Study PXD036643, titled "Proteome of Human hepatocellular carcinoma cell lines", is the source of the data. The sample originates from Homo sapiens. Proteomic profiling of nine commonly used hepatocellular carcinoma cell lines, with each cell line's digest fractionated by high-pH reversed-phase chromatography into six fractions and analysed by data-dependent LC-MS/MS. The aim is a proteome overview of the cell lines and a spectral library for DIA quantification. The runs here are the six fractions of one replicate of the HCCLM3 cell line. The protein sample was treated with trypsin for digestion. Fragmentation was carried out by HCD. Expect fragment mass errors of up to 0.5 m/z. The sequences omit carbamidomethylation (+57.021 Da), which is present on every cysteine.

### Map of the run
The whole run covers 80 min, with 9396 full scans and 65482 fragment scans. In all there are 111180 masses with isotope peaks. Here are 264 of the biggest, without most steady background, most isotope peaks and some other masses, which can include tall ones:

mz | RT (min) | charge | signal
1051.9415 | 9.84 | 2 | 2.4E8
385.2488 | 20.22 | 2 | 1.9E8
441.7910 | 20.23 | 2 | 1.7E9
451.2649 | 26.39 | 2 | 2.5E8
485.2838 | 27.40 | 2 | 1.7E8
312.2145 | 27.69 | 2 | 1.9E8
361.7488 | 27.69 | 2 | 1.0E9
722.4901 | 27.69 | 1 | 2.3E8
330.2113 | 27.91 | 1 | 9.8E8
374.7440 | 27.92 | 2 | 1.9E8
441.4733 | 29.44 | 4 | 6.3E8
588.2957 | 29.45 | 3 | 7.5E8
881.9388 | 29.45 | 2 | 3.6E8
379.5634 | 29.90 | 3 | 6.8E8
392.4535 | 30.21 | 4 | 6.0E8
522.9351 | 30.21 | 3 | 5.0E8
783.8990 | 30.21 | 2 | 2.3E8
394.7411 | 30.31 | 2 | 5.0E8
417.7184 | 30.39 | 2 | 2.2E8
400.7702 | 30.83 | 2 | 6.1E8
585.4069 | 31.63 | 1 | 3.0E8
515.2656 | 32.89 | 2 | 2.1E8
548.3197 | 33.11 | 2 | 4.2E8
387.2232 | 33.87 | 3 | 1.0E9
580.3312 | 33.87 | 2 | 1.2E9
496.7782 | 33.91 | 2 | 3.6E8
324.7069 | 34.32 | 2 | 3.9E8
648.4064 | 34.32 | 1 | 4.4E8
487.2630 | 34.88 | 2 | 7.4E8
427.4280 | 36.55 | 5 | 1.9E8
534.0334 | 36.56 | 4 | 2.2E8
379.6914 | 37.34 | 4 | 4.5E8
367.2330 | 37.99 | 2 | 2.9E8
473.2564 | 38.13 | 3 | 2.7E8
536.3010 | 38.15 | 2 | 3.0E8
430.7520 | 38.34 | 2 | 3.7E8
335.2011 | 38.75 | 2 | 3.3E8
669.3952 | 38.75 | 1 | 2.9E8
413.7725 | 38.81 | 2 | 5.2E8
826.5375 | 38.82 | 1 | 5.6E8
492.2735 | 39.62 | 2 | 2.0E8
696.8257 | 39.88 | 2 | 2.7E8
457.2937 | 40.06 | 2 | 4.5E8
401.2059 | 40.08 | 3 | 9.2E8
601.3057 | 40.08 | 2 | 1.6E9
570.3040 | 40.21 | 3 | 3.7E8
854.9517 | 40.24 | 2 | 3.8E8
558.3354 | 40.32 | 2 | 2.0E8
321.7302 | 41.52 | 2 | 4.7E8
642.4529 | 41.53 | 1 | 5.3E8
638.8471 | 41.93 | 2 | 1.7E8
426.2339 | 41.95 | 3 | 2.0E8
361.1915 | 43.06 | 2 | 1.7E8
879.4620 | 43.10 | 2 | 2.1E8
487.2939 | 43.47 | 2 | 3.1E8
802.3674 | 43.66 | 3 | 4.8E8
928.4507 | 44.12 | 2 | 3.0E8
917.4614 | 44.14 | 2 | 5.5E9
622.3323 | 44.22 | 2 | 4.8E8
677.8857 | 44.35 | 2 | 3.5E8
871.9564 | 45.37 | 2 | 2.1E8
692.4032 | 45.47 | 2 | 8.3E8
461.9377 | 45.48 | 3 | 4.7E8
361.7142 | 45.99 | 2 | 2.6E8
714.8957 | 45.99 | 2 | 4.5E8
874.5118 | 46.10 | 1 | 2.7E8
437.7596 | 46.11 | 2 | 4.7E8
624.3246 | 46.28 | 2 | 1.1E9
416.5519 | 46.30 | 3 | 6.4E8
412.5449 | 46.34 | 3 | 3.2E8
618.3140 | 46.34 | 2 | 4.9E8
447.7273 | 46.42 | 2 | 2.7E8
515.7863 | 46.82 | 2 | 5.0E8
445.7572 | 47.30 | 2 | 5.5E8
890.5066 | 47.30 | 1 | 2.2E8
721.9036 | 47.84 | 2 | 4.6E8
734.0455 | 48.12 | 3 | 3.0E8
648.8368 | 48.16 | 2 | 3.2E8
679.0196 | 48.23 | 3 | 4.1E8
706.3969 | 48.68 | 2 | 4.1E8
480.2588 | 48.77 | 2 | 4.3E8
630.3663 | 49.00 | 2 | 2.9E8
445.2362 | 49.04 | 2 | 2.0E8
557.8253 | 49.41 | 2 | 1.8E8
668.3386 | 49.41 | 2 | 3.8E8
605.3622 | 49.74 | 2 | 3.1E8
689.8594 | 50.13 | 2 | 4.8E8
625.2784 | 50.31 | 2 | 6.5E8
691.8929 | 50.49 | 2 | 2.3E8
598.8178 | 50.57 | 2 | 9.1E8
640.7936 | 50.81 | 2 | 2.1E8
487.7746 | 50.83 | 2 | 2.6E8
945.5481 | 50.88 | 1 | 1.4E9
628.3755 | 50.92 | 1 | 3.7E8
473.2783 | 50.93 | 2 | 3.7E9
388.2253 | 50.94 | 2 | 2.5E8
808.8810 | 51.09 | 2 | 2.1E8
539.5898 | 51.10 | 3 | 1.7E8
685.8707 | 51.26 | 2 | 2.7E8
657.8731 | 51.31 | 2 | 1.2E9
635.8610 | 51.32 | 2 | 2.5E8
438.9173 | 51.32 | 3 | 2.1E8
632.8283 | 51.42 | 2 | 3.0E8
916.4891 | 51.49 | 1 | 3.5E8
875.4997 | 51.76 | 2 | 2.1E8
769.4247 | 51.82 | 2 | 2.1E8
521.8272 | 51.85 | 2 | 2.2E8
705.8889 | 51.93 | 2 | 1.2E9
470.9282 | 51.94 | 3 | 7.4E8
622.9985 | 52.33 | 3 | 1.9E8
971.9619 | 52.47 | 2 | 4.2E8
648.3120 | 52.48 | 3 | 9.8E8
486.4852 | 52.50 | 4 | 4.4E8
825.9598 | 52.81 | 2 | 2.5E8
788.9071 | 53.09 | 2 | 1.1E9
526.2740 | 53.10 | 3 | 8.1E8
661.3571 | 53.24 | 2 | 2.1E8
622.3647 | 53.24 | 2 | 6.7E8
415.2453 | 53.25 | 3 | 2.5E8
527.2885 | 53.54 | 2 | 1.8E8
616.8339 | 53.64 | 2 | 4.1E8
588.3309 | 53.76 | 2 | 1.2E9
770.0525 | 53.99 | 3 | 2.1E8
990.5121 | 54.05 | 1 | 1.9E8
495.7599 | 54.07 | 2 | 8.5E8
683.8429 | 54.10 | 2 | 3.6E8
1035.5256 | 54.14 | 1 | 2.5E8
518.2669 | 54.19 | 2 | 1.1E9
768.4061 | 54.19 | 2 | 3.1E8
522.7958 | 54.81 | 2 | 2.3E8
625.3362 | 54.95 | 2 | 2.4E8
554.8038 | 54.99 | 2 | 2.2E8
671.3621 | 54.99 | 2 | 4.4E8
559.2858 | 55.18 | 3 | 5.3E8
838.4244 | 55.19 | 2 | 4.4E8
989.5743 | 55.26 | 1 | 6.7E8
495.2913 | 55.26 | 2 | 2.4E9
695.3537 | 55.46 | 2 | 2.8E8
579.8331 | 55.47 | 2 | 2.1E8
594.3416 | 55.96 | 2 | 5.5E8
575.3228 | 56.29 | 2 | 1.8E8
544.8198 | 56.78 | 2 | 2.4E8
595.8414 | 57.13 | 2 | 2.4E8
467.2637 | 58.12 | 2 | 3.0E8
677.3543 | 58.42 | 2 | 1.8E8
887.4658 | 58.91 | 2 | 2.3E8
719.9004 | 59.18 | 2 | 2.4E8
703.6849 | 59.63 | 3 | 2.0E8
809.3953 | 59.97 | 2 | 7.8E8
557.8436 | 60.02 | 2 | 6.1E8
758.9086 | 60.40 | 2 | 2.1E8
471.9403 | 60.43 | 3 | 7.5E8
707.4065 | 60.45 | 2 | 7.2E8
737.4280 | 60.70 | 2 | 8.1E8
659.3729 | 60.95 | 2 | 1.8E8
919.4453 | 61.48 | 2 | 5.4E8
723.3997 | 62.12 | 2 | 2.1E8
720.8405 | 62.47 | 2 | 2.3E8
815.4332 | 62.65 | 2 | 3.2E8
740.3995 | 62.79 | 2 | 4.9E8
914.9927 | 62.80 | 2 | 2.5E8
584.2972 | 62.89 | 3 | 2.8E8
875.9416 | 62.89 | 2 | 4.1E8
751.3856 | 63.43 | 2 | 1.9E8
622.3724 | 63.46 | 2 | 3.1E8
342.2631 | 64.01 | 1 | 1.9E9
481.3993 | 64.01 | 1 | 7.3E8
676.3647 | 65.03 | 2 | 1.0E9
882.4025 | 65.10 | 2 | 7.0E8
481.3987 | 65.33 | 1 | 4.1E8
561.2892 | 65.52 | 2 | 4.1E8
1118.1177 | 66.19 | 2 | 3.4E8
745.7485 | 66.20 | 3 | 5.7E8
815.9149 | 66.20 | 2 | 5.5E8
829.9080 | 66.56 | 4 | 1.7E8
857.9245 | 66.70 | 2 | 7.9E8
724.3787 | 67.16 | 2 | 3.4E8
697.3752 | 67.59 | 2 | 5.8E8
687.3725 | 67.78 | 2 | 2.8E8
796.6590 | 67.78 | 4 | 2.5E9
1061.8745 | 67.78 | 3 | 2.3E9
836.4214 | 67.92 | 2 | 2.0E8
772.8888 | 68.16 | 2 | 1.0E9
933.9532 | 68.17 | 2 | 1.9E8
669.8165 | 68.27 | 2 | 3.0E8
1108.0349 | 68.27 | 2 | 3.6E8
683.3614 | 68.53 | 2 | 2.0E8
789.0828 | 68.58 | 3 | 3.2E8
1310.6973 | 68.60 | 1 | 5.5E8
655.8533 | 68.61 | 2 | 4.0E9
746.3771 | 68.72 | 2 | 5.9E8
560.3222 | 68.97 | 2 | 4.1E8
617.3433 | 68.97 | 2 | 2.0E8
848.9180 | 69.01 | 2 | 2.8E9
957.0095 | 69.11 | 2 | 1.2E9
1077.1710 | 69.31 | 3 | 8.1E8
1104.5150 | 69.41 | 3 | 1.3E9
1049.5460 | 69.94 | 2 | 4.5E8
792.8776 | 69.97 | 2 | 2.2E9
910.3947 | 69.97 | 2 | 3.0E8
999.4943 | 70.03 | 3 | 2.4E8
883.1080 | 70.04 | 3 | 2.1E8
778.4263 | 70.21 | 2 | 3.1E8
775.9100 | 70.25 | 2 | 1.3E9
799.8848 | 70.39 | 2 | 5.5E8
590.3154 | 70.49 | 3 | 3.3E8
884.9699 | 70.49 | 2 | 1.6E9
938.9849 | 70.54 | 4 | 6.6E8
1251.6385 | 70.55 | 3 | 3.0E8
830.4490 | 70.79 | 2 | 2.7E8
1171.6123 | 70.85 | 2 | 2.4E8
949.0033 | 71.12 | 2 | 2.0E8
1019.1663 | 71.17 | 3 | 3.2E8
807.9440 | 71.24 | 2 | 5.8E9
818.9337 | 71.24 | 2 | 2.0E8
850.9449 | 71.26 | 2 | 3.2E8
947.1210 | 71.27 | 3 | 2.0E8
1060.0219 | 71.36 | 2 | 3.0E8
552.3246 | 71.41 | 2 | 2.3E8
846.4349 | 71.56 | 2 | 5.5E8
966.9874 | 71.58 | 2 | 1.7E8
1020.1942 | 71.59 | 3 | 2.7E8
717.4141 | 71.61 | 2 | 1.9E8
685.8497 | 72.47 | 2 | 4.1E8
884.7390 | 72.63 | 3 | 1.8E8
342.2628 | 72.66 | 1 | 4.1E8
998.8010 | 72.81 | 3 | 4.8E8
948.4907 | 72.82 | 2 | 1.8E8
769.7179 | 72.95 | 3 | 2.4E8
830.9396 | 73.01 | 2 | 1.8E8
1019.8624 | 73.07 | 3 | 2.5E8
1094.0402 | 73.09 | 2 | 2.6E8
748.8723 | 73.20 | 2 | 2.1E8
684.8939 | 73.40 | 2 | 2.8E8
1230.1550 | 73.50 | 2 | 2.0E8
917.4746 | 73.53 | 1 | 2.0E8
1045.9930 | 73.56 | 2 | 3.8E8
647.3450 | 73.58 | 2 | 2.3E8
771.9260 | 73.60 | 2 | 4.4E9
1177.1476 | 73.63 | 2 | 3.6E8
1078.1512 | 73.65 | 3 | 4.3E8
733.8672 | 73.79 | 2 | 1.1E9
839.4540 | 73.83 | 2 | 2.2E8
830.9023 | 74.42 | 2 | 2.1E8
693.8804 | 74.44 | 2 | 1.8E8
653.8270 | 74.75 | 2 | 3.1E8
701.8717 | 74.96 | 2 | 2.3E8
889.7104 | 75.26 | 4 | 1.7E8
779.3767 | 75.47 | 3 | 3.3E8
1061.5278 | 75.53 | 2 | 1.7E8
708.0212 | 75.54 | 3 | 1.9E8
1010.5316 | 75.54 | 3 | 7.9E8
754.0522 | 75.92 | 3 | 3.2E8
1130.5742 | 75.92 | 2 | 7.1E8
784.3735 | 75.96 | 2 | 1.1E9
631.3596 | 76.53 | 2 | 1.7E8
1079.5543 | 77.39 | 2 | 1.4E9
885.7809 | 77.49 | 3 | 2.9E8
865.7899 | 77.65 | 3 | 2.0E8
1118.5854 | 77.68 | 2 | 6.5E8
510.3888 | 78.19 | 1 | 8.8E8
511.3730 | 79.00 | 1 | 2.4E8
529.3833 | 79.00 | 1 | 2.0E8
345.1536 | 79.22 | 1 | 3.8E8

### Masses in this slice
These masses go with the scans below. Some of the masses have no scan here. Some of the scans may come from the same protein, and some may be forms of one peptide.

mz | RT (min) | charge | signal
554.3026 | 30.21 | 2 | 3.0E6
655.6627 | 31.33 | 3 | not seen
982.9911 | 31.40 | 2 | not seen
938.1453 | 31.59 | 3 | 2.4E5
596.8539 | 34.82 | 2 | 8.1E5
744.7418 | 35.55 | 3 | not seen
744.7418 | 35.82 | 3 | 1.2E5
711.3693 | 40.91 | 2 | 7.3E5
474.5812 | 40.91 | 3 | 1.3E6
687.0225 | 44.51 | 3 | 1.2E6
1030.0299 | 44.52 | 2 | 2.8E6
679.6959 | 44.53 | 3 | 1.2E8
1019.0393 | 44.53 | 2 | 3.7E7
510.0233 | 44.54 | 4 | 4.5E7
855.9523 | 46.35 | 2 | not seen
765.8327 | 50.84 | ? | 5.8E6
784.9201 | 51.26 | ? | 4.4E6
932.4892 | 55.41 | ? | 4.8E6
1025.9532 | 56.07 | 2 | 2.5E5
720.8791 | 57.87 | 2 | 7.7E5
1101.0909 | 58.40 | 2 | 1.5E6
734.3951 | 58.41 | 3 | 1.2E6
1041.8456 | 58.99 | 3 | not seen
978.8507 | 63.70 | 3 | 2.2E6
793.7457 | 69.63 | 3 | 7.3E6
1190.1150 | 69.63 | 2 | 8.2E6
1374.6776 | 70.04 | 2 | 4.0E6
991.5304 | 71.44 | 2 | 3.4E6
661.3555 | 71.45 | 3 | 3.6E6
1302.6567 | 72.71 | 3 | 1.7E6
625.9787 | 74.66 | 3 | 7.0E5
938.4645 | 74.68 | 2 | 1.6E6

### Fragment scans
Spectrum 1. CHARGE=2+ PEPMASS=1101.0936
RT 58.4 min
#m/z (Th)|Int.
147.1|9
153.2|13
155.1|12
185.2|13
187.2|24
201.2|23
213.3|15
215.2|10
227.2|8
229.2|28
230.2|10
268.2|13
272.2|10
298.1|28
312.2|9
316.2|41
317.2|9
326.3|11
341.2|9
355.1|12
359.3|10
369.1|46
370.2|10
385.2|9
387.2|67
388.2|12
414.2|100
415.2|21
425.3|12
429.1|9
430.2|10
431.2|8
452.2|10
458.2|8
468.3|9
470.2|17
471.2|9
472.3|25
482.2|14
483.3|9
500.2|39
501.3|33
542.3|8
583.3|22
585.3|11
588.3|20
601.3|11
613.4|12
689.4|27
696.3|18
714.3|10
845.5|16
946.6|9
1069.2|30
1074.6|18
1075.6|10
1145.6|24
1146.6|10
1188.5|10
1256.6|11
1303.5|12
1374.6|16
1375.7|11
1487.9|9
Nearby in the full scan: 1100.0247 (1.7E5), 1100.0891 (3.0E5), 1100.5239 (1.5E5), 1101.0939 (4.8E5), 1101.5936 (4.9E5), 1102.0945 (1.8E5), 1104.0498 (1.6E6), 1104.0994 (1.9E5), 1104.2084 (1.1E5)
Peptide candidates: {"TIPMSAIITQAGATGVTSSPGIK": "99%"}
Source protein: Host cell factor 1 (HCFC1, P51610)
Ions assigned:
- 147.1: y1+
- 414.2: y4+
- 501.3: y5+
- 588.3: y6+
- 689.4: y7+
- 845.5: y9+
- 946.6: y10+
- 1074.6: y12+
- 1145.6: y13+
- 1374.6: y15+
- 1487.9: y16+
- 215.2: b2+
- 312.2: b3+
- 601.3: b6+
- 714.3: b7+
- 500.2: y11-H2O++
- 1256.6: y14-NH3+
- 425.3: b4-H2O+
- 583.3: b6-H2O+
- 696.3: b7-H2O+
- 187.2: a2+
- 1075.6: y12+ iso1
- 1146.6: y13+ iso1
- 1375.7: y15+ iso1

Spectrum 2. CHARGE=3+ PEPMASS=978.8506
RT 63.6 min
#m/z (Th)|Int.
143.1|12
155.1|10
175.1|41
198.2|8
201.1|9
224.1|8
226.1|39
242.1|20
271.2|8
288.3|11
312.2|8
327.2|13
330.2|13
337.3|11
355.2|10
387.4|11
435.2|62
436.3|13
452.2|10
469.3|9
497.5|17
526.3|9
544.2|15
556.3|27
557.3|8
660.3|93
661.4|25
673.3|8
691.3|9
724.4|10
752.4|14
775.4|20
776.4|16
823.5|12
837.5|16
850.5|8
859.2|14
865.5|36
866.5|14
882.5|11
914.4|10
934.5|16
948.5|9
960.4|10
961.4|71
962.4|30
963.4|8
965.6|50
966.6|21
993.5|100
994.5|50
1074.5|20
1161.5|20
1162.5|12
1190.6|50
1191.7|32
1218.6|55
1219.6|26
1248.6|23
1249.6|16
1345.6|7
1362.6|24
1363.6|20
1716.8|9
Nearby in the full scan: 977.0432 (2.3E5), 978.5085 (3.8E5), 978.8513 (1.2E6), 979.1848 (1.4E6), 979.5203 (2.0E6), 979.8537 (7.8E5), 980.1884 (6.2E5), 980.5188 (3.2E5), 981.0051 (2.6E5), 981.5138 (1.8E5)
Peptide candidates: {"AVQTRPVLQPQPGSLNSSIWDGSEVLR": "99%"}
Source protein: Protein PAT1 homolog 1 (PATL1, Q86TB9)
Ions assigned:
- 175.1: y1+
- 288.3: y2+
- 387.4: y3+
- 660.3: y6+
- 775.4: y7+
- 961.4: y8+
- 1074.5: y9+
- 1161.5: y10+
- 1248.6: y11+
- 1362.6: y12+
- 1716.8: y16+
- 859.2: y16++
- 556.3: b5+
- 327.2: b6++
- 752.4: b7+
- 865.5: b8+
- 993.5: b9+
- 497.5: b9++
- 1218.6: b11+
- 1345.6: y12-NH3+
- 143.1: a2+
- 724.4: a7+
- 837.5: a8+
- 965.6: a9+
- 557.3: b5+ iso1
- 661.4: y6+ iso1
- 866.5: b8+ iso1
- 962.4: y8+ iso1
- 994.5: b9+ iso1
- 1162.5: y10+ iso1
- 1219.6: b11+ iso1
- 1249.6: y11+ iso1
- 1363.6: y12+ iso1

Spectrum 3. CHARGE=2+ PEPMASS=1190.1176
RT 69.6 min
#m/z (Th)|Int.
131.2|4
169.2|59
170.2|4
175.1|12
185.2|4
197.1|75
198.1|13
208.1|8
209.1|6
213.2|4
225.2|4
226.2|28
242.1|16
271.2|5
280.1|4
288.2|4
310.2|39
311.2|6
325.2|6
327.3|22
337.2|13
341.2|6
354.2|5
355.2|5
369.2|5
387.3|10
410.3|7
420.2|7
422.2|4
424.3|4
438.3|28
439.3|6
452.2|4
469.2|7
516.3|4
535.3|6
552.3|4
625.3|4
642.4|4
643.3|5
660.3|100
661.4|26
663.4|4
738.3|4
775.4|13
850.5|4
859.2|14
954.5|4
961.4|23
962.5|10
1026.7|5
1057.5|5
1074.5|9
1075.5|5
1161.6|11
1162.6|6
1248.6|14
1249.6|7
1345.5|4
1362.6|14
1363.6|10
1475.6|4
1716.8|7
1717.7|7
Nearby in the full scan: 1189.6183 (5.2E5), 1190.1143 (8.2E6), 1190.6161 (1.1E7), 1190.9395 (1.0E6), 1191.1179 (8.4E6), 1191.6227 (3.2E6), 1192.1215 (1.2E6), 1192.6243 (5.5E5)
Against scan 2, the neutral mass is about 555.31 Da lighter. The peaks in common include that scan's y7+, y8+, y9+, y10+, y11+, y12+, y16+ and y16++. Moved by the same mass: scan 2's b7+ to 197.1 (b2+ here), b8+ to 310.2 (b3+ here), b9+ to 438.3 (b4+ here), b11+ to 663.4 (b6+ here).
Peptide candidates: {"PVLQPQPGSLNSSIWDGSEVLR": "99%"}
Source protein: Protein PAT1 homolog 1 (PATL1, Q86TB9)
Ions assigned:
- 175.1: y1+
- 288.2: y2+
- 387.3: y3+
- 516.3: y4+
- 660.3: y6+
- 775.4: y7+
- 961.4: y8+
- 1074.5: y9+
- 1161.6: y10+
- 1248.6: y11+
- 1362.6: y12+
- 1475.6: y13+
- 738.3: y13++
- 1716.8: y16+
- 859.2: y16++
- 197.1: b2+
- 310.2: b3+
- 438.3: b4+
- 535.3: b5+
- 663.4: b6+
- 271.2: y2-NH3+
- 369.2: y3-H2O+
- 642.4: y6-H2O+
- 643.3: y6-NH3+
- 1057.5: y9-NH3+
- 1345.5: y12-NH3+
- 420.2: b4-H2O+
- 169.2: a2+
- 410.3: a4+
- 439.3: b4+ iso1
- 661.4: y6+ iso1
- 962.5: y8+ iso1
- 1075.5: y9+ iso1
- 1162.6: y10+ iso1
- 1249.6: y11+ iso1
- 1363.6: y12+ iso1
- 1717.7: y16+ iso1

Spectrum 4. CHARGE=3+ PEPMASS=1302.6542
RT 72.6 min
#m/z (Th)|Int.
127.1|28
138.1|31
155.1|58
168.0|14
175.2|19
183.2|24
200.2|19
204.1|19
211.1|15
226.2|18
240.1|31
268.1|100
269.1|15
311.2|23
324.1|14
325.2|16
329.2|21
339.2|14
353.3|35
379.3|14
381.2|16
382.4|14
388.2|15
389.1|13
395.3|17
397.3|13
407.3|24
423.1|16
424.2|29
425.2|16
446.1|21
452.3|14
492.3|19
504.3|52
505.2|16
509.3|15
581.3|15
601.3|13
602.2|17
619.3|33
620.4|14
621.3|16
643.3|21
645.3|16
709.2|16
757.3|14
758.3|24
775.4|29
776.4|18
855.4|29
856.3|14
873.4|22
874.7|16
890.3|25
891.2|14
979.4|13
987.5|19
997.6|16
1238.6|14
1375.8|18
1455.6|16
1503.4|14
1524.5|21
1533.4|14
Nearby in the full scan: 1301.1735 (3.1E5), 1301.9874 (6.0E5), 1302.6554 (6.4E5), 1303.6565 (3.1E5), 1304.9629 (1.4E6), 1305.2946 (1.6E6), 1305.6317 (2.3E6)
Peptide candidates: {"GPLLAQEMPTVSVLEYALPQRPPQGPEDDRDLSER with an M+2 precursor": "90%"}
Source protein: Protein PAT1 homolog 1 (PATL1, Q86TB9)
Ions assigned:
- 175.2: y1+
- 504.3: y4+
- 619.3: y5+
- 775.4: y6+
- 388.2: y6++
- 890.3: y7+
- 155.1: b2+
- 268.1: b3+
- 381.2: b4+
- 452.3: b5+
- 601.3: y5-H2O+
- 602.2: y5-NH3+
- 873.4: y7-NH3+
- 127.1: a2+
- 240.1: a3+
- 353.3: a4+
- 424.2: a5+
- 757.3: y13++ or y6-H2O+
- 505.2: y4+ iso1
- 620.4: y5+ iso1
- 776.4: y6+ iso1
- 891.2: y7+ iso1

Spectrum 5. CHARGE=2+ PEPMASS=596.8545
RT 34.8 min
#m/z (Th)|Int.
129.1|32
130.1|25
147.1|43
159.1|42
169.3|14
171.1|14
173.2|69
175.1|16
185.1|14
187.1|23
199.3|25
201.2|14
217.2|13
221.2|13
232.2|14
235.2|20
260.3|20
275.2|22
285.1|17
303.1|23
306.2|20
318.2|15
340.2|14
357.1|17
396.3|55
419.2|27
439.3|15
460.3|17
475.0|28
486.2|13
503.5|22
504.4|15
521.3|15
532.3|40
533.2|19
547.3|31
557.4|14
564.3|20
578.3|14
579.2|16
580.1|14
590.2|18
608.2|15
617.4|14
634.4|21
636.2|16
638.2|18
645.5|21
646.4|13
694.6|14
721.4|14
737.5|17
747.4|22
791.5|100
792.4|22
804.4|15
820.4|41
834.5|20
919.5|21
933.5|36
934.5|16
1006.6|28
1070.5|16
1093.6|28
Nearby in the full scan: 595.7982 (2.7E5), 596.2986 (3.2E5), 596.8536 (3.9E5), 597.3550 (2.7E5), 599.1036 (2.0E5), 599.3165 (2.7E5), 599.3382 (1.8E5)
Peptide candidates: {"VSSGAPHAILLK": "99%"}
Source protein: All-trans-retinol 13,14-reductase (RETSAT, Q6NUM9)
Ions assigned:
- 147.1: y1+
- 260.3: y2+
- 557.4: y5+
- 694.6: y6+
- 791.5: y7+
- 396.3: y7++
- 919.5: y9+
- 460.3: y9++
- 1006.6: y10+
- 1093.6: y11+
- 547.3: y11++
- 187.1: b2+
- 636.2: b7+
- 820.4: b9+
- 933.5: b10+
- 129.1: y1-H2O+
- 159.1: a2+
- 303.1: a4+
- 792.4: y7+ iso1
- 934.5: b10+ iso1

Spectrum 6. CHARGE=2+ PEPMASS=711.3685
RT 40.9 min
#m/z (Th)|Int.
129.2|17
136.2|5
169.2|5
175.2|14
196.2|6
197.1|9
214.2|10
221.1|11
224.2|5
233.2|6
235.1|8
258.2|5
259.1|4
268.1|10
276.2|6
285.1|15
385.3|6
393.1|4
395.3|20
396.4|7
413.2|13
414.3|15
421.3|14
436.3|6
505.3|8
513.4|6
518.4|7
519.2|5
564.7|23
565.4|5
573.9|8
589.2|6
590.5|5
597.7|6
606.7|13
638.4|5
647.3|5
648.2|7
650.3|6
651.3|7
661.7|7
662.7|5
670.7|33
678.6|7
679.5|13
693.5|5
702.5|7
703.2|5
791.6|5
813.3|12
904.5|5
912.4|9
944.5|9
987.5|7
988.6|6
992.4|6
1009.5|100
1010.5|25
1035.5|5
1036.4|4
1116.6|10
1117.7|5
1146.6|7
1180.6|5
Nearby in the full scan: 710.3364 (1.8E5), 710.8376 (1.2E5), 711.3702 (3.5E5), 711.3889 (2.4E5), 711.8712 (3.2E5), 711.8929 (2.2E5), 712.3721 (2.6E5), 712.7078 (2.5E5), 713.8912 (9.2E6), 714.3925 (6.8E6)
Peptide candidates: {"KFHPVNYDVFR": "99%"}
Source protein: Rho GTPase-activating protein 5 (ARHGAP5, Q13017)
Ions assigned:
- 175.2: y1+
- 421.3: y3+
- 813.3: y6+
- 912.4: y7+
- 1009.5: y8+
- 505.3: y8++
- 1146.6: y9+
- 573.9: y9++
- 647.3: y10++
- 276.2: b2+
- 413.2: b3+
- 992.4: y8-NH3+
- 258.2: b2-H2O+
- 395.3: b3-H2O+
- 385.3: a3+
- 702.5: prec-H2O++
- 136.2: immonium Y
- 396.4: b3-H2O+ iso1
- 1010.5: y8+ iso1

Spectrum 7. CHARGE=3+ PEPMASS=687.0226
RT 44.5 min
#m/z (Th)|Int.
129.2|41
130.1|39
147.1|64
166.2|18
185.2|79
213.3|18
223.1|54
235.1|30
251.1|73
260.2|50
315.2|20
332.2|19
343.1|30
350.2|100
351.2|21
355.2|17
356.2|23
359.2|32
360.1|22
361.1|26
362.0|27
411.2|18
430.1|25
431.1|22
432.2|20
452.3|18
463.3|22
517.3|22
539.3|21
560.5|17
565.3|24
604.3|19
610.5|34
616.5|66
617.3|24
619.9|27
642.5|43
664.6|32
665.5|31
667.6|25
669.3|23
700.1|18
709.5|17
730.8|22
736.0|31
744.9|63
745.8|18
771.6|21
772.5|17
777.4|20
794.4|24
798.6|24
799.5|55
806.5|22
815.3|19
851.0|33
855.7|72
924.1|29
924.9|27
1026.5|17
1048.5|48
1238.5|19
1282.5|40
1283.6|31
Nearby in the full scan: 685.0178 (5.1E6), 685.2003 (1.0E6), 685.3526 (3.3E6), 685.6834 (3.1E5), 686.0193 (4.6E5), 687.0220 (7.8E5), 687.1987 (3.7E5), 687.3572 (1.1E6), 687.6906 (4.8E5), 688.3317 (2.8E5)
Peptide candidates: {"VIHLSNLPHSGYSDSAVLK + a sodium ion in place of a proton (+21.982 Da) (site open)": "90%"}
Source protein: Matrin-3 (MATR3, P43243)
Ions assigned:
- 147.1: y1+
- 260.2: y2+
- 359.2: y3+
- 517.3: y5+
- 1048.5: y10+
- 1282.5: y12+
- 855.7: y16++
- 924.1: y17++
- 616.5: y17+++
- 213.3: b2+
- 350.2: b3+
- 463.3: b4+
- 777.4: b7+
- 815.3: b15++
- 851.0: b16++
- 129.2: y1-H2O+
- 332.2: b3-H2O+
- 806.5: b15-H2O++
- 185.2: a2+
- 351.2: b3+ iso1
- 1283.6: y12+ iso1

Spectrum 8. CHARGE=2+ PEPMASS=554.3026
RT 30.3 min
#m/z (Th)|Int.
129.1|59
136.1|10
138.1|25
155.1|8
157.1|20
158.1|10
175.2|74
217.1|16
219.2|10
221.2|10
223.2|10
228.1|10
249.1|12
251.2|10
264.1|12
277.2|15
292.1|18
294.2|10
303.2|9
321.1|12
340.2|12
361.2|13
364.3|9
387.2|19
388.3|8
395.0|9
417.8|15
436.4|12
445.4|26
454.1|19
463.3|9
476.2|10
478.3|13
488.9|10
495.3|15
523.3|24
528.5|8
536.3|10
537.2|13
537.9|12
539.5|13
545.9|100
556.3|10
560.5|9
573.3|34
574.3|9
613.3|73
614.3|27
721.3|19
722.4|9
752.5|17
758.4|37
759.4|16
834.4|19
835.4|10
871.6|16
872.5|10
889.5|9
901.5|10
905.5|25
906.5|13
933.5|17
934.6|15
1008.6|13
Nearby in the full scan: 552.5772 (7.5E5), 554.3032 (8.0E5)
Peptide candidates: {"RHTVGVAPDR": "55%", "RHTVGVADPR": "20%", "none of these": "25%"}
Two adjacent residues could be the other way round.
Ions assigned, taking the likeliest candidate:
- 175.2: y1+
- 387.2: y3+
- 614.3: y6+
- 294.2: b2+
- 721.3: b7+
- 933.5: b9+
- 157.1: y1-H2O+
- 277.2: b2-NH3+
- 129.1: a1+
- 476.2: b4-H2O+ or y9++
- 722.4: b7+ iso1

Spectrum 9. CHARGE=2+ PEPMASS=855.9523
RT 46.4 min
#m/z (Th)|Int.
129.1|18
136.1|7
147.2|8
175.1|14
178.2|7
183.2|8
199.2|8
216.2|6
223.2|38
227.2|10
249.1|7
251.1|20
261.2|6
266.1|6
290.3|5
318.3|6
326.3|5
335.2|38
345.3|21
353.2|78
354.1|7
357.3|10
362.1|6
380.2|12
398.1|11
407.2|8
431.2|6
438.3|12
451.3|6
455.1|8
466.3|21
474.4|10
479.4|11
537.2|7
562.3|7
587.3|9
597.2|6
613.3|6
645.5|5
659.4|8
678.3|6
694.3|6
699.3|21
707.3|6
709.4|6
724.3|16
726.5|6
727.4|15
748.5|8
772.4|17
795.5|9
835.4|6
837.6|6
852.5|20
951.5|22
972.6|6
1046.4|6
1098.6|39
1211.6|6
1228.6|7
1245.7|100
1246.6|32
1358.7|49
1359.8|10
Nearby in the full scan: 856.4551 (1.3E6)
Peptide candidates: no confident match

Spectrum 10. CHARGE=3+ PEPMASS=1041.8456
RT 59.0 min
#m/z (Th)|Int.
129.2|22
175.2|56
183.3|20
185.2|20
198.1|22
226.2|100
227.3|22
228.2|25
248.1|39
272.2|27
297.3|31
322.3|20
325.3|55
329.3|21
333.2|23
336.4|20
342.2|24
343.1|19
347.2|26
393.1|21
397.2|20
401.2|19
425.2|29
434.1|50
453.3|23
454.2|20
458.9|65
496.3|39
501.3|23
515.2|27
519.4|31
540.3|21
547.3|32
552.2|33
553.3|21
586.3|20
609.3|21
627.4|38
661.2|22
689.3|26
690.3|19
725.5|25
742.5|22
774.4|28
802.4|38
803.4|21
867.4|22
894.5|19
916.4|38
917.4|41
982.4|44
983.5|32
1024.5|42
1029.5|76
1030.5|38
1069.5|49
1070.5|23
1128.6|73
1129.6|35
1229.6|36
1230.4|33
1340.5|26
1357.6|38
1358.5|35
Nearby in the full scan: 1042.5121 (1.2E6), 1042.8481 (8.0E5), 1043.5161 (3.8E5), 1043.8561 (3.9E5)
Peptide candidates: {"VVHSEHLNLVPQVQSVQCSPEESFAFR": "99%"}
Source protein: Serine/threonine-protein kinase Nek1 (NEK1, Q96PY6)
Ions assigned:
- 175.2: y1+
- 393.1: y3+
- 540.3: y4+
- 627.4: y5+
- 982.4: y8+
- 1069.5: y9+
- 1229.6: y10+
- 1357.6: y11+
- 552.2: b5+
- 689.3: b6+
- 802.4: b7+
- 916.4: b8+
- 458.9: b8++
- 1029.5: b9+
- 515.2: b9++
- 1128.6: b10+
- 609.3: y5-H2O+
- 867.4: y7-H2O+
- 1340.5: y11-NH3+
- 803.4: b7+ iso1
- 983.5: y8+ iso1
- 1030.5: b9+ iso1
- 1070.5: y9+ iso1
- 1129.6: b10+ iso1
- 1230.4: y10+ iso1
- 1358.5: y11+ iso1

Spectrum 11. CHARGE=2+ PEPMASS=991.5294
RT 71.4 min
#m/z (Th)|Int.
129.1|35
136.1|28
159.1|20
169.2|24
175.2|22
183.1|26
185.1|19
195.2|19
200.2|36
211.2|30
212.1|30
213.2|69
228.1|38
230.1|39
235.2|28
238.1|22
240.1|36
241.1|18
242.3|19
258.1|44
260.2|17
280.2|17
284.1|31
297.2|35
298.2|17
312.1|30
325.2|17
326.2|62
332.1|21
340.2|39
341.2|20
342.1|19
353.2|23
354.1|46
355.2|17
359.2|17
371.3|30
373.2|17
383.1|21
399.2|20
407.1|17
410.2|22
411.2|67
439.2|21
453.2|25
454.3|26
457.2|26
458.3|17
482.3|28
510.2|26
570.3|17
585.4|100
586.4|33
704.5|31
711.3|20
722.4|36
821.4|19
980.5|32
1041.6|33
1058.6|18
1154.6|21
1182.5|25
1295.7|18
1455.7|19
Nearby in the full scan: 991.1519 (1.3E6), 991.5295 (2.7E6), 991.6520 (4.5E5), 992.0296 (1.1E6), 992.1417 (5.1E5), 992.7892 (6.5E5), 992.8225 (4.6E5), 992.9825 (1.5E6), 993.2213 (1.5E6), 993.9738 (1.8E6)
Peptide candidates: {"QELGVSDVLGYVHPDLLK": "99%"}
Source protein: Transmembrane protein 127 (TMEM127, O75204)
Ions assigned:
- 260.2: y2+
- 373.2: y3+
- 585.4: y5+
- 722.4: y6+
- 821.4: y7+
- 1041.6: y9+
- 1154.6: y10+
- 1455.7: y13+
- 258.1: b2+
- 371.3: b3+
- 129.1: y1-H2O+
- 242.3: y2-H2O+
- 240.1: b2-H2O+
- 353.2: b3-H2O+
- 354.1: b3-NH3+
- 410.2: b4-H2O+
- 411.2: b4-NH3+
- 510.2: b5-NH3+
- 711.3: b7-H2O+
- 980.5: b10-H2O+
- 230.1: a2+
- 136.1: immonium Y
- 586.4: y5+ iso1

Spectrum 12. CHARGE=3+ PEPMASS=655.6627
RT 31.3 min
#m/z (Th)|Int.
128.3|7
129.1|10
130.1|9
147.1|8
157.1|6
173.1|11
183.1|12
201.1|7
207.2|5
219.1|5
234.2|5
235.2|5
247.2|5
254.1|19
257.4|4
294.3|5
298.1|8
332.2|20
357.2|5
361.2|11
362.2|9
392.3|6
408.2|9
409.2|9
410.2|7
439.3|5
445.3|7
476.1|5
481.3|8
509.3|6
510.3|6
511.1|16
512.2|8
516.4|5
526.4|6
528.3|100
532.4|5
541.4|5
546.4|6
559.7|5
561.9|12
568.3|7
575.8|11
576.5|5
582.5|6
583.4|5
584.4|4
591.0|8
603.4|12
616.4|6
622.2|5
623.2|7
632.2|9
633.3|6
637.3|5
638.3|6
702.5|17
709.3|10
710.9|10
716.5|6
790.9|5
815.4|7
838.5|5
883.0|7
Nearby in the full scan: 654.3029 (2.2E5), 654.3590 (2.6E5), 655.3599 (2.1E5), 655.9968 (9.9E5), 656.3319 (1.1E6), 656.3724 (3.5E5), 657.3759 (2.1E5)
Peptide candidates: {"VTALCHCNGHLVSAIGQK": "99%"}
Source protein: Cleavage and polyadenylation specificity factor subunit 1 (CPSF1, Q10570)
Ions assigned:
- 147.1: y1+
- 332.2: y3+
- 445.3: y4+
- 516.4: y5+
- 603.4: y6+
- 702.5: y7+
- 815.4: y8+
- 408.2: y8++
- 710.9: y13++
- 790.9: y14++
- 883.0: y16++
- 201.1: b2+
- 575.8: b10++
- 632.2: b11++
- 129.1: y1-H2O+
- 183.1: b2-H2O+
- 254.1: b3-H2O+
- 173.1: a2+

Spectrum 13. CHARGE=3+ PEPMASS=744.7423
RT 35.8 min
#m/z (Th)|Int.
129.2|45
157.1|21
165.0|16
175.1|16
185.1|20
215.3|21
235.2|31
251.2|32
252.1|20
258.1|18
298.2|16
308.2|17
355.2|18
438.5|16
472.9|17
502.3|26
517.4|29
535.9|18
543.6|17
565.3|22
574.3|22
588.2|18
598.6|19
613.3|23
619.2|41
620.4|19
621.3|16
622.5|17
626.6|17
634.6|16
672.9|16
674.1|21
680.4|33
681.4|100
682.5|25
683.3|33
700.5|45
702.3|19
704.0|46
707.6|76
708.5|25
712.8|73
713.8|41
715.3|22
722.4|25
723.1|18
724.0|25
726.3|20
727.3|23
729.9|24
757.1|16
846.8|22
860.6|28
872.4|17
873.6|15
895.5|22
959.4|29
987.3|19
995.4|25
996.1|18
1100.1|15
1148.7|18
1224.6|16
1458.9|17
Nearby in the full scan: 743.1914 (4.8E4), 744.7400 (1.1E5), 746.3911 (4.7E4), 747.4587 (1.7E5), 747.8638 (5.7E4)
Peptide candidates: {"LEPSLPHPHHQVLQPHLPR": "99%"}
Source protein: Insulin receptor substrate 1 (IRS1, P35568)
Ions assigned:
- 175.1: y1+
- 619.2: y5+
- 860.6: y7+
- 959.4: y8+
- 1224.6: y10+
- 613.3: y10++
- 681.4: y11++
- 1458.9: y12+
- 729.9: y12++
- 995.4: y17++
- 846.8: y14++ or b15-H2O++
- 620.4: y5+ iso1

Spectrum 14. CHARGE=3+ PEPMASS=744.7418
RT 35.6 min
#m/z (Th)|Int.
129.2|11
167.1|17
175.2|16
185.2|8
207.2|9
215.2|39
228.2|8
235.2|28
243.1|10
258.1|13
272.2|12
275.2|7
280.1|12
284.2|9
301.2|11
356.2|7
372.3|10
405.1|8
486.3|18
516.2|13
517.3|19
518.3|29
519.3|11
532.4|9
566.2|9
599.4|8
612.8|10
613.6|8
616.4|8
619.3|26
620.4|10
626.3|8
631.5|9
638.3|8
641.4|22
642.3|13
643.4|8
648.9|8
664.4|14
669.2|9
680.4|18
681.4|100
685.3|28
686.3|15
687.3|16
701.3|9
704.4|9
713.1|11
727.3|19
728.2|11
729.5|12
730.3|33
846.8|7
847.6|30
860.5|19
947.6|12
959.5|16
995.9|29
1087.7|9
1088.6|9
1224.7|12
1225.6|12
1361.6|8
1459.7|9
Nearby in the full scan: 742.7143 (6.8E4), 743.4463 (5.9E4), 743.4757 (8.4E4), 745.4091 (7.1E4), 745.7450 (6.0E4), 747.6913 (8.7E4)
The same precursor as scan 13 and at about the same time. Recurring here: that scan's y1+, y5+, y7+, y8+, y10+, y11++ and y12++.
Peptide candidates: {"LEPSLPHPHHQVLQPHLPR": "99%"}
Source protein: Insulin receptor substrate 1 (IRS1, P35568)
Ions assigned:
- 175.2: y1+
- 272.2: y2+
- 619.3: y5+
- 860.5: y7+
- 959.5: y8+
- 1087.7: y9+
- 1224.7: y10+
- 612.8: y10++
- 1361.6: y11+
- 681.4: y11++
- 730.3: y12++
- 995.9: y17++
- 243.1: b2+
- 215.2: a2+
- 620.4: y5+ iso1

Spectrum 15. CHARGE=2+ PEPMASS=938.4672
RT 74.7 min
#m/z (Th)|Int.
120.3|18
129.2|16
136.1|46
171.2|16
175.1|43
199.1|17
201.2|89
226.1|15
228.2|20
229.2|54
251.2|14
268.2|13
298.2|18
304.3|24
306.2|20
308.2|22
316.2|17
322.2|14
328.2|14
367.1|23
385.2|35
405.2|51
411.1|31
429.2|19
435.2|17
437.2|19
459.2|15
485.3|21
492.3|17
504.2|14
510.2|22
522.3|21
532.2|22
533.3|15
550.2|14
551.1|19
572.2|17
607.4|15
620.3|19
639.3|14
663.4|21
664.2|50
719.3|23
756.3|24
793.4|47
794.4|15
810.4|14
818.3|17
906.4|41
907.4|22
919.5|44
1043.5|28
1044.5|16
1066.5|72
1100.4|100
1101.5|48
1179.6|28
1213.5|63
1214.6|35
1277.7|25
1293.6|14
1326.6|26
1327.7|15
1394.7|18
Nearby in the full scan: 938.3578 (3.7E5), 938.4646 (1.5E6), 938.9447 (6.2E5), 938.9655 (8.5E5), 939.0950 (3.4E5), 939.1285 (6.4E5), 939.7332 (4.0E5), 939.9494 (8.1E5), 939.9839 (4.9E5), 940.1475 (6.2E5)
Peptide candidates: {"DISSFLLGHIEGSDMVR": "99%"}
Source protein: Protein O-mannose kinase (POMK, Q9H5K3)
Ions assigned:
- 175.1: y1+
- 405.2: y3+
- 664.2: y6+
- 793.4: y7+
- 906.4: y8+
- 1043.5: y9+
- 1100.4: y10+
- 1213.5: y11+
- 1326.6: y12+
- 229.2: b2+
- 316.2: b3+
- 550.2: b5+
- 663.4: b6+
- 298.2: b3-H2O+
- 385.2: b4-H2O+
- 532.2: b5-H2O+
- 201.2: a2+
- 522.3: y9++ or a5+
- 607.4: y11++ or y5+
- 794.4: y7+ iso1
- 907.4: y8+ iso1
- 1044.5: y9+ iso1
- 1101.5: y10+ iso1
- 1214.6: y11+ iso1
- 1327.7: y12+ iso1

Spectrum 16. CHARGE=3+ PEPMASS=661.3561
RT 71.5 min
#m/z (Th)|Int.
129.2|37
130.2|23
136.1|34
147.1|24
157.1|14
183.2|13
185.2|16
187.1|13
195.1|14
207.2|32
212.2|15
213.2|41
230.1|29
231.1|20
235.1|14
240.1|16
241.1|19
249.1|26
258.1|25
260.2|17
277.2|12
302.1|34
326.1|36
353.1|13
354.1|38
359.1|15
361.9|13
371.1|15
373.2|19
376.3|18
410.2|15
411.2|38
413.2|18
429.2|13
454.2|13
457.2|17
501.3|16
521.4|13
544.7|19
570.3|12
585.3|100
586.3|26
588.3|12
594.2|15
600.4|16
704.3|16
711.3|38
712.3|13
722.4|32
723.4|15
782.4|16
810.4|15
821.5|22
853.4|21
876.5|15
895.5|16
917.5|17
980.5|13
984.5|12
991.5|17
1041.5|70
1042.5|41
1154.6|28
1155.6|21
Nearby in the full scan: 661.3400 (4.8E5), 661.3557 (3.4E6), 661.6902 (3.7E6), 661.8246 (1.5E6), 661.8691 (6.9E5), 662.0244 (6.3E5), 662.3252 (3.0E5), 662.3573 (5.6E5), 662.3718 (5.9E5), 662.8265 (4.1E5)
Same neutral mass as scan 11, in a different charge state and at about the same time. Recurring here: scan 11's b3+, y2+, y3+, y5+, y6+, y7+, y9+ and y10+.
Peptide candidates: {"QELGVSDVLGYVHPDLLK": "99%"}
Source protein: Transmembrane protein 127 (TMEM127, O75204)
Ions assigned:
- 147.1: y1+
- 260.2: y2+
- 373.2: y3+
- 187.1: y3++
- 585.3: y5+
- 722.4: y6+
- 361.9: y6++
- 821.5: y7+
- 984.5: y8+
- 1041.5: y9+
- 521.4: y9++
- 1154.6: y10+
- 457.2: y12+++
- 258.1: b2+
- 371.1: b3+
- 240.1: b2-H2O+
- 241.1: b2-NH3+
- 353.1: b3-H2O+
- 354.1: b3-NH3+
- 410.2: b4-H2O+
- 711.3: b7-H2O+
- 810.4: b8-H2O+
- 980.5: b10-H2O+
- 230.1: a2+
- 411.2: b4-NH3+ or y7++
- 136.1: immonium Y
- 723.4: y6+ iso1
- 1042.5: y9+ iso1
- 1155.6: y10+ iso1

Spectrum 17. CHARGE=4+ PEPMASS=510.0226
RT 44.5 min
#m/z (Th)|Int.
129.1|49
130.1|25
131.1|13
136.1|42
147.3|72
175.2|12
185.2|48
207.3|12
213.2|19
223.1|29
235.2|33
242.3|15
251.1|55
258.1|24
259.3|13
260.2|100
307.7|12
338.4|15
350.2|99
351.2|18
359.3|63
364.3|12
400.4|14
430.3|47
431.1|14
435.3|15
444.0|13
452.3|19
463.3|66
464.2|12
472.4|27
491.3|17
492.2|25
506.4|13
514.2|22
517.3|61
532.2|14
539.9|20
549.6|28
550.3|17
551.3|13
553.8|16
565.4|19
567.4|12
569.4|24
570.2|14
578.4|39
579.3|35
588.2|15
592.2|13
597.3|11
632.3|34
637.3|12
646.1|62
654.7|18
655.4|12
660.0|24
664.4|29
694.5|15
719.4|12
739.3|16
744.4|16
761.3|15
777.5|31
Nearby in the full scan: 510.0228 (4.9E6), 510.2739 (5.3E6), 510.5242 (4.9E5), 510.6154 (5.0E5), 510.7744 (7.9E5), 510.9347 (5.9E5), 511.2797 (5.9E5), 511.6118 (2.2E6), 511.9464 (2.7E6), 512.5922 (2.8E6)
Against scan 7, this peptide measures about 21.98 Da lighter. Shared peaks include that scan's b2+, b3+, b4+, b7+, y1+, y2+, y3+ and y5+.
Peptide candidates: {"VIHLSNLPHSGYSDSAVLK": "99%"}
Source protein: Matrin-3 (MATR3, P43243)
Ions assigned:
- 147.3: y1+
- 260.2: y2+
- 359.3: y3+
- 430.3: y4+
- 517.3: y5+
- 632.3: y6+
- 719.4: y7+
- 514.2: y10++
- 744.4: y14++
- 213.2: b2+
- 350.2: b3+
- 463.3: b4+
- 550.3: b5+
- 664.4: b6+
- 777.5: b7+
- 506.4: b9++
- 578.4: b11++
- 660.0: b12++
- 761.3: b14++
- 129.1: y1-H2O+
- 694.5: b13-H2O++
- 185.2: a2+
- 435.3: a4+
- 136.1: immonium Y
- 351.2: b3+ iso1
- 431.1: y4+ iso1
- 464.2: b4+ iso1

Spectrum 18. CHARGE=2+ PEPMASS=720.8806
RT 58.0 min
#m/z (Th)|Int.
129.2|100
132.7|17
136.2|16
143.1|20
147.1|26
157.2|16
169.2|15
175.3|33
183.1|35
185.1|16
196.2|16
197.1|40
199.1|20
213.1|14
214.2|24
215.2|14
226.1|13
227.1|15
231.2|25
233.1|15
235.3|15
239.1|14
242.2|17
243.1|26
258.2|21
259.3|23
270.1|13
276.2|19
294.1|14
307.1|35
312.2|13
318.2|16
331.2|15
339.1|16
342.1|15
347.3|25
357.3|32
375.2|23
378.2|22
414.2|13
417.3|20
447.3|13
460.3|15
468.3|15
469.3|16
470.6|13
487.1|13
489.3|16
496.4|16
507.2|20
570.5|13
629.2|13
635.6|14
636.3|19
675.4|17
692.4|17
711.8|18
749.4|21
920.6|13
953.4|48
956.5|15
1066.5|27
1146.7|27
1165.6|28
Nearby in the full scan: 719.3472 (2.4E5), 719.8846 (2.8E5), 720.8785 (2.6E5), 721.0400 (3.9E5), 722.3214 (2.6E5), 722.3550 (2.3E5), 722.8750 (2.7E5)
Peptide candidates: {"KFVIGFIEEACK": "99%"}
Source protein: Symplekin (SYMPK, Q92797)
Ions assigned:
- 147.1: y1+
- 307.1: y2+
- 378.2: y3+
- 507.2: y4+
- 636.3: y5+
- 749.4: y6+
- 953.4: y8+
- 1066.5: y9+
- 1165.6: y10+
- 276.2: b2+
- 375.2: b3+
- 692.4: b6+
- 129.2: y1-H2O+
- 258.2: b2-H2O+
- 357.3: b3-H2O+
- 675.4: b6-NH3+
- 347.3: a3+
- 460.3: a4+
- 711.8: prec-H2O++

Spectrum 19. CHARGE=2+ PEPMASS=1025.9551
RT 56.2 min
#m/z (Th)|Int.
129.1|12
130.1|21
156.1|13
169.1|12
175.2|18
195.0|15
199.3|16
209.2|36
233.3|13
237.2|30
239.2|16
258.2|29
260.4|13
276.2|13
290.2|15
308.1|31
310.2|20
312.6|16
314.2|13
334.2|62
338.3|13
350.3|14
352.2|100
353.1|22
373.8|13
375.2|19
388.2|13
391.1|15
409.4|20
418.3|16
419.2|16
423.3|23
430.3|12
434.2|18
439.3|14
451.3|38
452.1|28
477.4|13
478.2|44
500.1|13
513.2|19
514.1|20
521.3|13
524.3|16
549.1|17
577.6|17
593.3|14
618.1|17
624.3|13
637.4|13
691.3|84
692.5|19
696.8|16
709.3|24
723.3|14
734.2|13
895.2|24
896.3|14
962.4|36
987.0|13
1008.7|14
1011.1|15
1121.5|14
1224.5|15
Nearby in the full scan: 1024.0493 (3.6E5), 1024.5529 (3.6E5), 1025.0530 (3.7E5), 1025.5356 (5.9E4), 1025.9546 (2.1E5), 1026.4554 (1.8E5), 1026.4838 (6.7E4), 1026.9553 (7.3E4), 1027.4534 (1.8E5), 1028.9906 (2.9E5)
Peptide candidates: {"LTHVISMMQDWCASDEK": "99%"}
Source protein: E3 ubiquitin-protein ligase UBR2 (UBR2, Q8IWV8)
Ions assigned:
- 276.2: y2+
- 391.1: y3+
- 478.2: y4+
- 709.3: y6+
- 895.2: y7+
- 352.2: b3+
- 451.3: b4+
- 129.1: y1-H2O+
- 130.1: y1-NH3+
- 691.3: y6-H2O+
- 334.2: b3-H2O+
- 423.3: a4+
- 353.1: b3+ iso1
- 692.5: y6-H2O+ iso1
- 896.3: y7+ iso1

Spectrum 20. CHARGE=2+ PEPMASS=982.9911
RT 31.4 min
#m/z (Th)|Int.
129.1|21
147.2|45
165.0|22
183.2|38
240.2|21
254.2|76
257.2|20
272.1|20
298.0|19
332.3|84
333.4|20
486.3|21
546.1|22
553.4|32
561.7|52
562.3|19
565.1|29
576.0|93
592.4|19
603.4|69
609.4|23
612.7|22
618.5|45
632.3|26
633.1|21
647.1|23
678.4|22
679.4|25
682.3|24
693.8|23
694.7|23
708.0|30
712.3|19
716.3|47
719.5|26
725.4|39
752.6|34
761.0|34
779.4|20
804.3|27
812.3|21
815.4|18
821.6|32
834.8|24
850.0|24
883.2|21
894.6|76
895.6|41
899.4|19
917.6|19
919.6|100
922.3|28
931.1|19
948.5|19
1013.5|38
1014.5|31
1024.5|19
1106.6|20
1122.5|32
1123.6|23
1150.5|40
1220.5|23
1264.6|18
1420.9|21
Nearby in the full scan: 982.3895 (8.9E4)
Same neutral mass as scan 12, in a different charge state and at about the same time. The peaks in common include scan 12's b10++, y1+, y3+, y6+, y8+ and y16++.
Peptide candidates: {"VTALCHCNGHLVSAIGQK": "99%"}
Source protein: Cleavage and polyadenylation specificity factor subunit 1 (CPSF1, Q10570)
Ions assigned:
- 147.2: y1+
- 332.3: y3+
- 603.4: y6+
- 815.4: y8+
- 1123.6: y11+
- 562.3: y11++
- 1420.9: y13+
- 883.2: y16++
- 272.1: b3+
- 682.3: b6+
- 1013.5: b9+
- 1150.5: b10+
- 576.0: b10++
- 725.4: b13++
- 761.0: b14++
- 129.1: y1-H2O+
- 257.2: y2-H2O+
- 1106.6: y11-NH3+
- 183.2: b2-H2O+
- 254.2: b3-H2O+
- 1014.5: b9+ iso1

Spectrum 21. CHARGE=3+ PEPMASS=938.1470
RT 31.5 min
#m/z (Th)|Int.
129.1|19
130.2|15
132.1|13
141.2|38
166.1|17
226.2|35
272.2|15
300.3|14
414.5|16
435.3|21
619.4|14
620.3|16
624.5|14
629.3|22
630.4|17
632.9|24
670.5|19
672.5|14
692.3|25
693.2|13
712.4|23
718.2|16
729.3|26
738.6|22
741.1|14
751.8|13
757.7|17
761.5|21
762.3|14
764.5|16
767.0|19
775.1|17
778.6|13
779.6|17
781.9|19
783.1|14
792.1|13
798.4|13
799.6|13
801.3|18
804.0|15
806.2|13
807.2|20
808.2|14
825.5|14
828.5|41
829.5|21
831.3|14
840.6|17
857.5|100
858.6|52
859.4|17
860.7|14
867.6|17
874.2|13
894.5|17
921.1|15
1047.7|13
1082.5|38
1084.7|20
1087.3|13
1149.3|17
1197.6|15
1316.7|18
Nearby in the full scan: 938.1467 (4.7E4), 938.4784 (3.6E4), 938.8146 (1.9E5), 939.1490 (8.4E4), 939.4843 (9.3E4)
Peptide candidates: {"LWTN(deam)GVGGHHSHVLPHPKPPVESSGGK": "65%", "none of these": "35%"}
Source protein: Insulin receptor substrate 1 (IRS1, P35568), if the peptide is right
Ions assigned:
- 435.3: y5+
- 857.5: y9+
- 1082.5: y11+
- 1316.7: y13+
- 1149.3: y23++
- 300.3: b2+
- 729.3: b7+
- 692.3: b13++
- 129.1: y1-H2O+
- 272.2: a2+
- 858.6: y9+ iso1

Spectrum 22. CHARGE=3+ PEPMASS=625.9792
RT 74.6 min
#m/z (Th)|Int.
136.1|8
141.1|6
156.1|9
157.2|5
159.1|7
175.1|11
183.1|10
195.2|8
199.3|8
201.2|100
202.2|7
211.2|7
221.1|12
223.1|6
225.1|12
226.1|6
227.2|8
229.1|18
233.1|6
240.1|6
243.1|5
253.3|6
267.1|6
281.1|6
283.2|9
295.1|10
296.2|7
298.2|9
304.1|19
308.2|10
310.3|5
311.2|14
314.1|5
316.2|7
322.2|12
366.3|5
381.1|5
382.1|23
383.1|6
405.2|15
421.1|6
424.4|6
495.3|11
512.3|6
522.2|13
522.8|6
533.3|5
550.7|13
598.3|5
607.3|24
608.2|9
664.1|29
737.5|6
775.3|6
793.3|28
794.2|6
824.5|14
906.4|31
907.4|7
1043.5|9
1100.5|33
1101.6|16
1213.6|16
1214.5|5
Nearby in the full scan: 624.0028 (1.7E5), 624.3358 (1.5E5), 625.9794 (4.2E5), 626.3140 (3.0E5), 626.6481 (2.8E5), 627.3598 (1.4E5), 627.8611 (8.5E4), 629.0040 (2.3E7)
Same neutral mass as scan 15, at another charge and at about the same time. The peaks in common include scan 15's b3+, y1+, y3+, y7+, y8+, y9+, y10+ and y11+.
Peptide candidates: {"DISSFLLGHIEGSDMVR": "99%"}
Source protein: Protein O-mannose kinase (POMK, Q9H5K3)
Ions assigned:
- 175.1: y1+
- 405.2: y3+
- 304.1: y5++
- 793.3: y7+
- 906.4: y8+
- 1043.5: y9+
- 1100.5: y10+
- 550.7: y10++
- 1213.6: y11+
- 664.1: y12++
- 737.5: y13++
- 824.5: y15++
- 229.1: b2+
- 316.2: b3+
- 775.3: y7-H2O+
- 298.2: b3-H2O+
- 201.2: a2+
- 522.2: y9++ or a5+
- 607.3: y5+ or y11++
- 794.2: y7+ iso1
- 907.4: y8+ iso1
- 1101.6: y10+ iso1
- 1214.5: y11+ iso1

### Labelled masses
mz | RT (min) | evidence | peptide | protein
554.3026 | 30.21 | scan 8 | RHTVGVAPDR (uncertain) | -
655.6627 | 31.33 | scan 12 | VTALCHCNGHLVSAIGQK | CPSF1
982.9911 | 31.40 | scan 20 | VTALCHCNGHLVSAIGQK | CPSF1
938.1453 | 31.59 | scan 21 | LWTN(deam)GVGGHHSHVLPHPKPPVESSGGK (uncertain) | IRS1, if the peptide is right
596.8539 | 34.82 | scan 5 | VSSGAPHAILLK | RETSAT
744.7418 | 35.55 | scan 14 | LEPSLPHPHHQVLQPHLPR | IRS1
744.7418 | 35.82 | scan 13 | LEPSLPHPHHQVLQPHLPR | IRS1
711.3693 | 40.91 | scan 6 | KFHPVNYDVFR | ARHGAP5
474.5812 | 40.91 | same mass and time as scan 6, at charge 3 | KFHPVNYDVFR | ARHGAP5
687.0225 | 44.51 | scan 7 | VIHLSNLPHSGYSDSAVLK with a sodium ion in place of a proton (+21.982 Da); the site is not settled | MATR3
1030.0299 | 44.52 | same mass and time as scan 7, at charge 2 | VIHLSNLPHSGYSDSAVLK and a sodium ion in place of a proton (+21.982 Da), position not fixed by the fragments | MATR3
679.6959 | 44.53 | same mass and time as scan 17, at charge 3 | VIHLSNLPHSGYSDSAVLK | MATR3
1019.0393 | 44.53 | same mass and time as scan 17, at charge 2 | VIHLSNLPHSGYSDSAVLK | MATR3
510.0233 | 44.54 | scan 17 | VIHLSNLPHSGYSDSAVLK | MATR3
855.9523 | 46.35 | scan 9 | unassigned | -
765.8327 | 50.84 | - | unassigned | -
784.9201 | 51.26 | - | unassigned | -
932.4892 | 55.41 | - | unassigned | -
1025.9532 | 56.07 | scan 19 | LTHVISMMQDWCASDEK | UBR2
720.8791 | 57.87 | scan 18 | KFVIGFIEEACK | SYMPK
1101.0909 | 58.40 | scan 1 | TIPMSAIITQAGATGVTSSPGIK | HCFC1
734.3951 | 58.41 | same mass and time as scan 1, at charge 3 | TIPMSAIITQAGATGVTSSPGIK | HCFC1
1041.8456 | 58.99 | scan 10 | VVHSEHLNLVPQVQSVQCSPEESFAFR | NEK1
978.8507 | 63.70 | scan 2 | AVQTRPVLQPQPGSLNSSIWDGSEVLR | PATL1
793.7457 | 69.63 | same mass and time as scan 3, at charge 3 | PVLQPQPGSLNSSIWDGSEVLR | PATL1
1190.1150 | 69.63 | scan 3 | PVLQPQPGSLNSSIWDGSEVLR | PATL1
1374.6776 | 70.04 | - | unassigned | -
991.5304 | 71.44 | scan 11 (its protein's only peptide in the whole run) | QELGVSDVLGYVHPDLLK | TMEM127 (rests on one peptide)
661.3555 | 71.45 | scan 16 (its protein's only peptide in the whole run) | QELGVSDVLGYVHPDLLK | TMEM127 (rests on one peptide)
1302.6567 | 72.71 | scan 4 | GPLLAQEMPTVSVLEYALPQRPPQGPEDDRDLSER with an M+2 precursor | PATL1
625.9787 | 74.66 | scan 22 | DISSFLLGHIEGSDMVR | POMK
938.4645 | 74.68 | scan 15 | DISSFLLGHIEGSDMVR | POMK

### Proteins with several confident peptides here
- Scans 2, 3 and 4: 3 peptides of Protein PAT1 homolog 1 (PATL1, Q86TB9). These scans cover residues 107-133 and 137-171 of its 770 residues.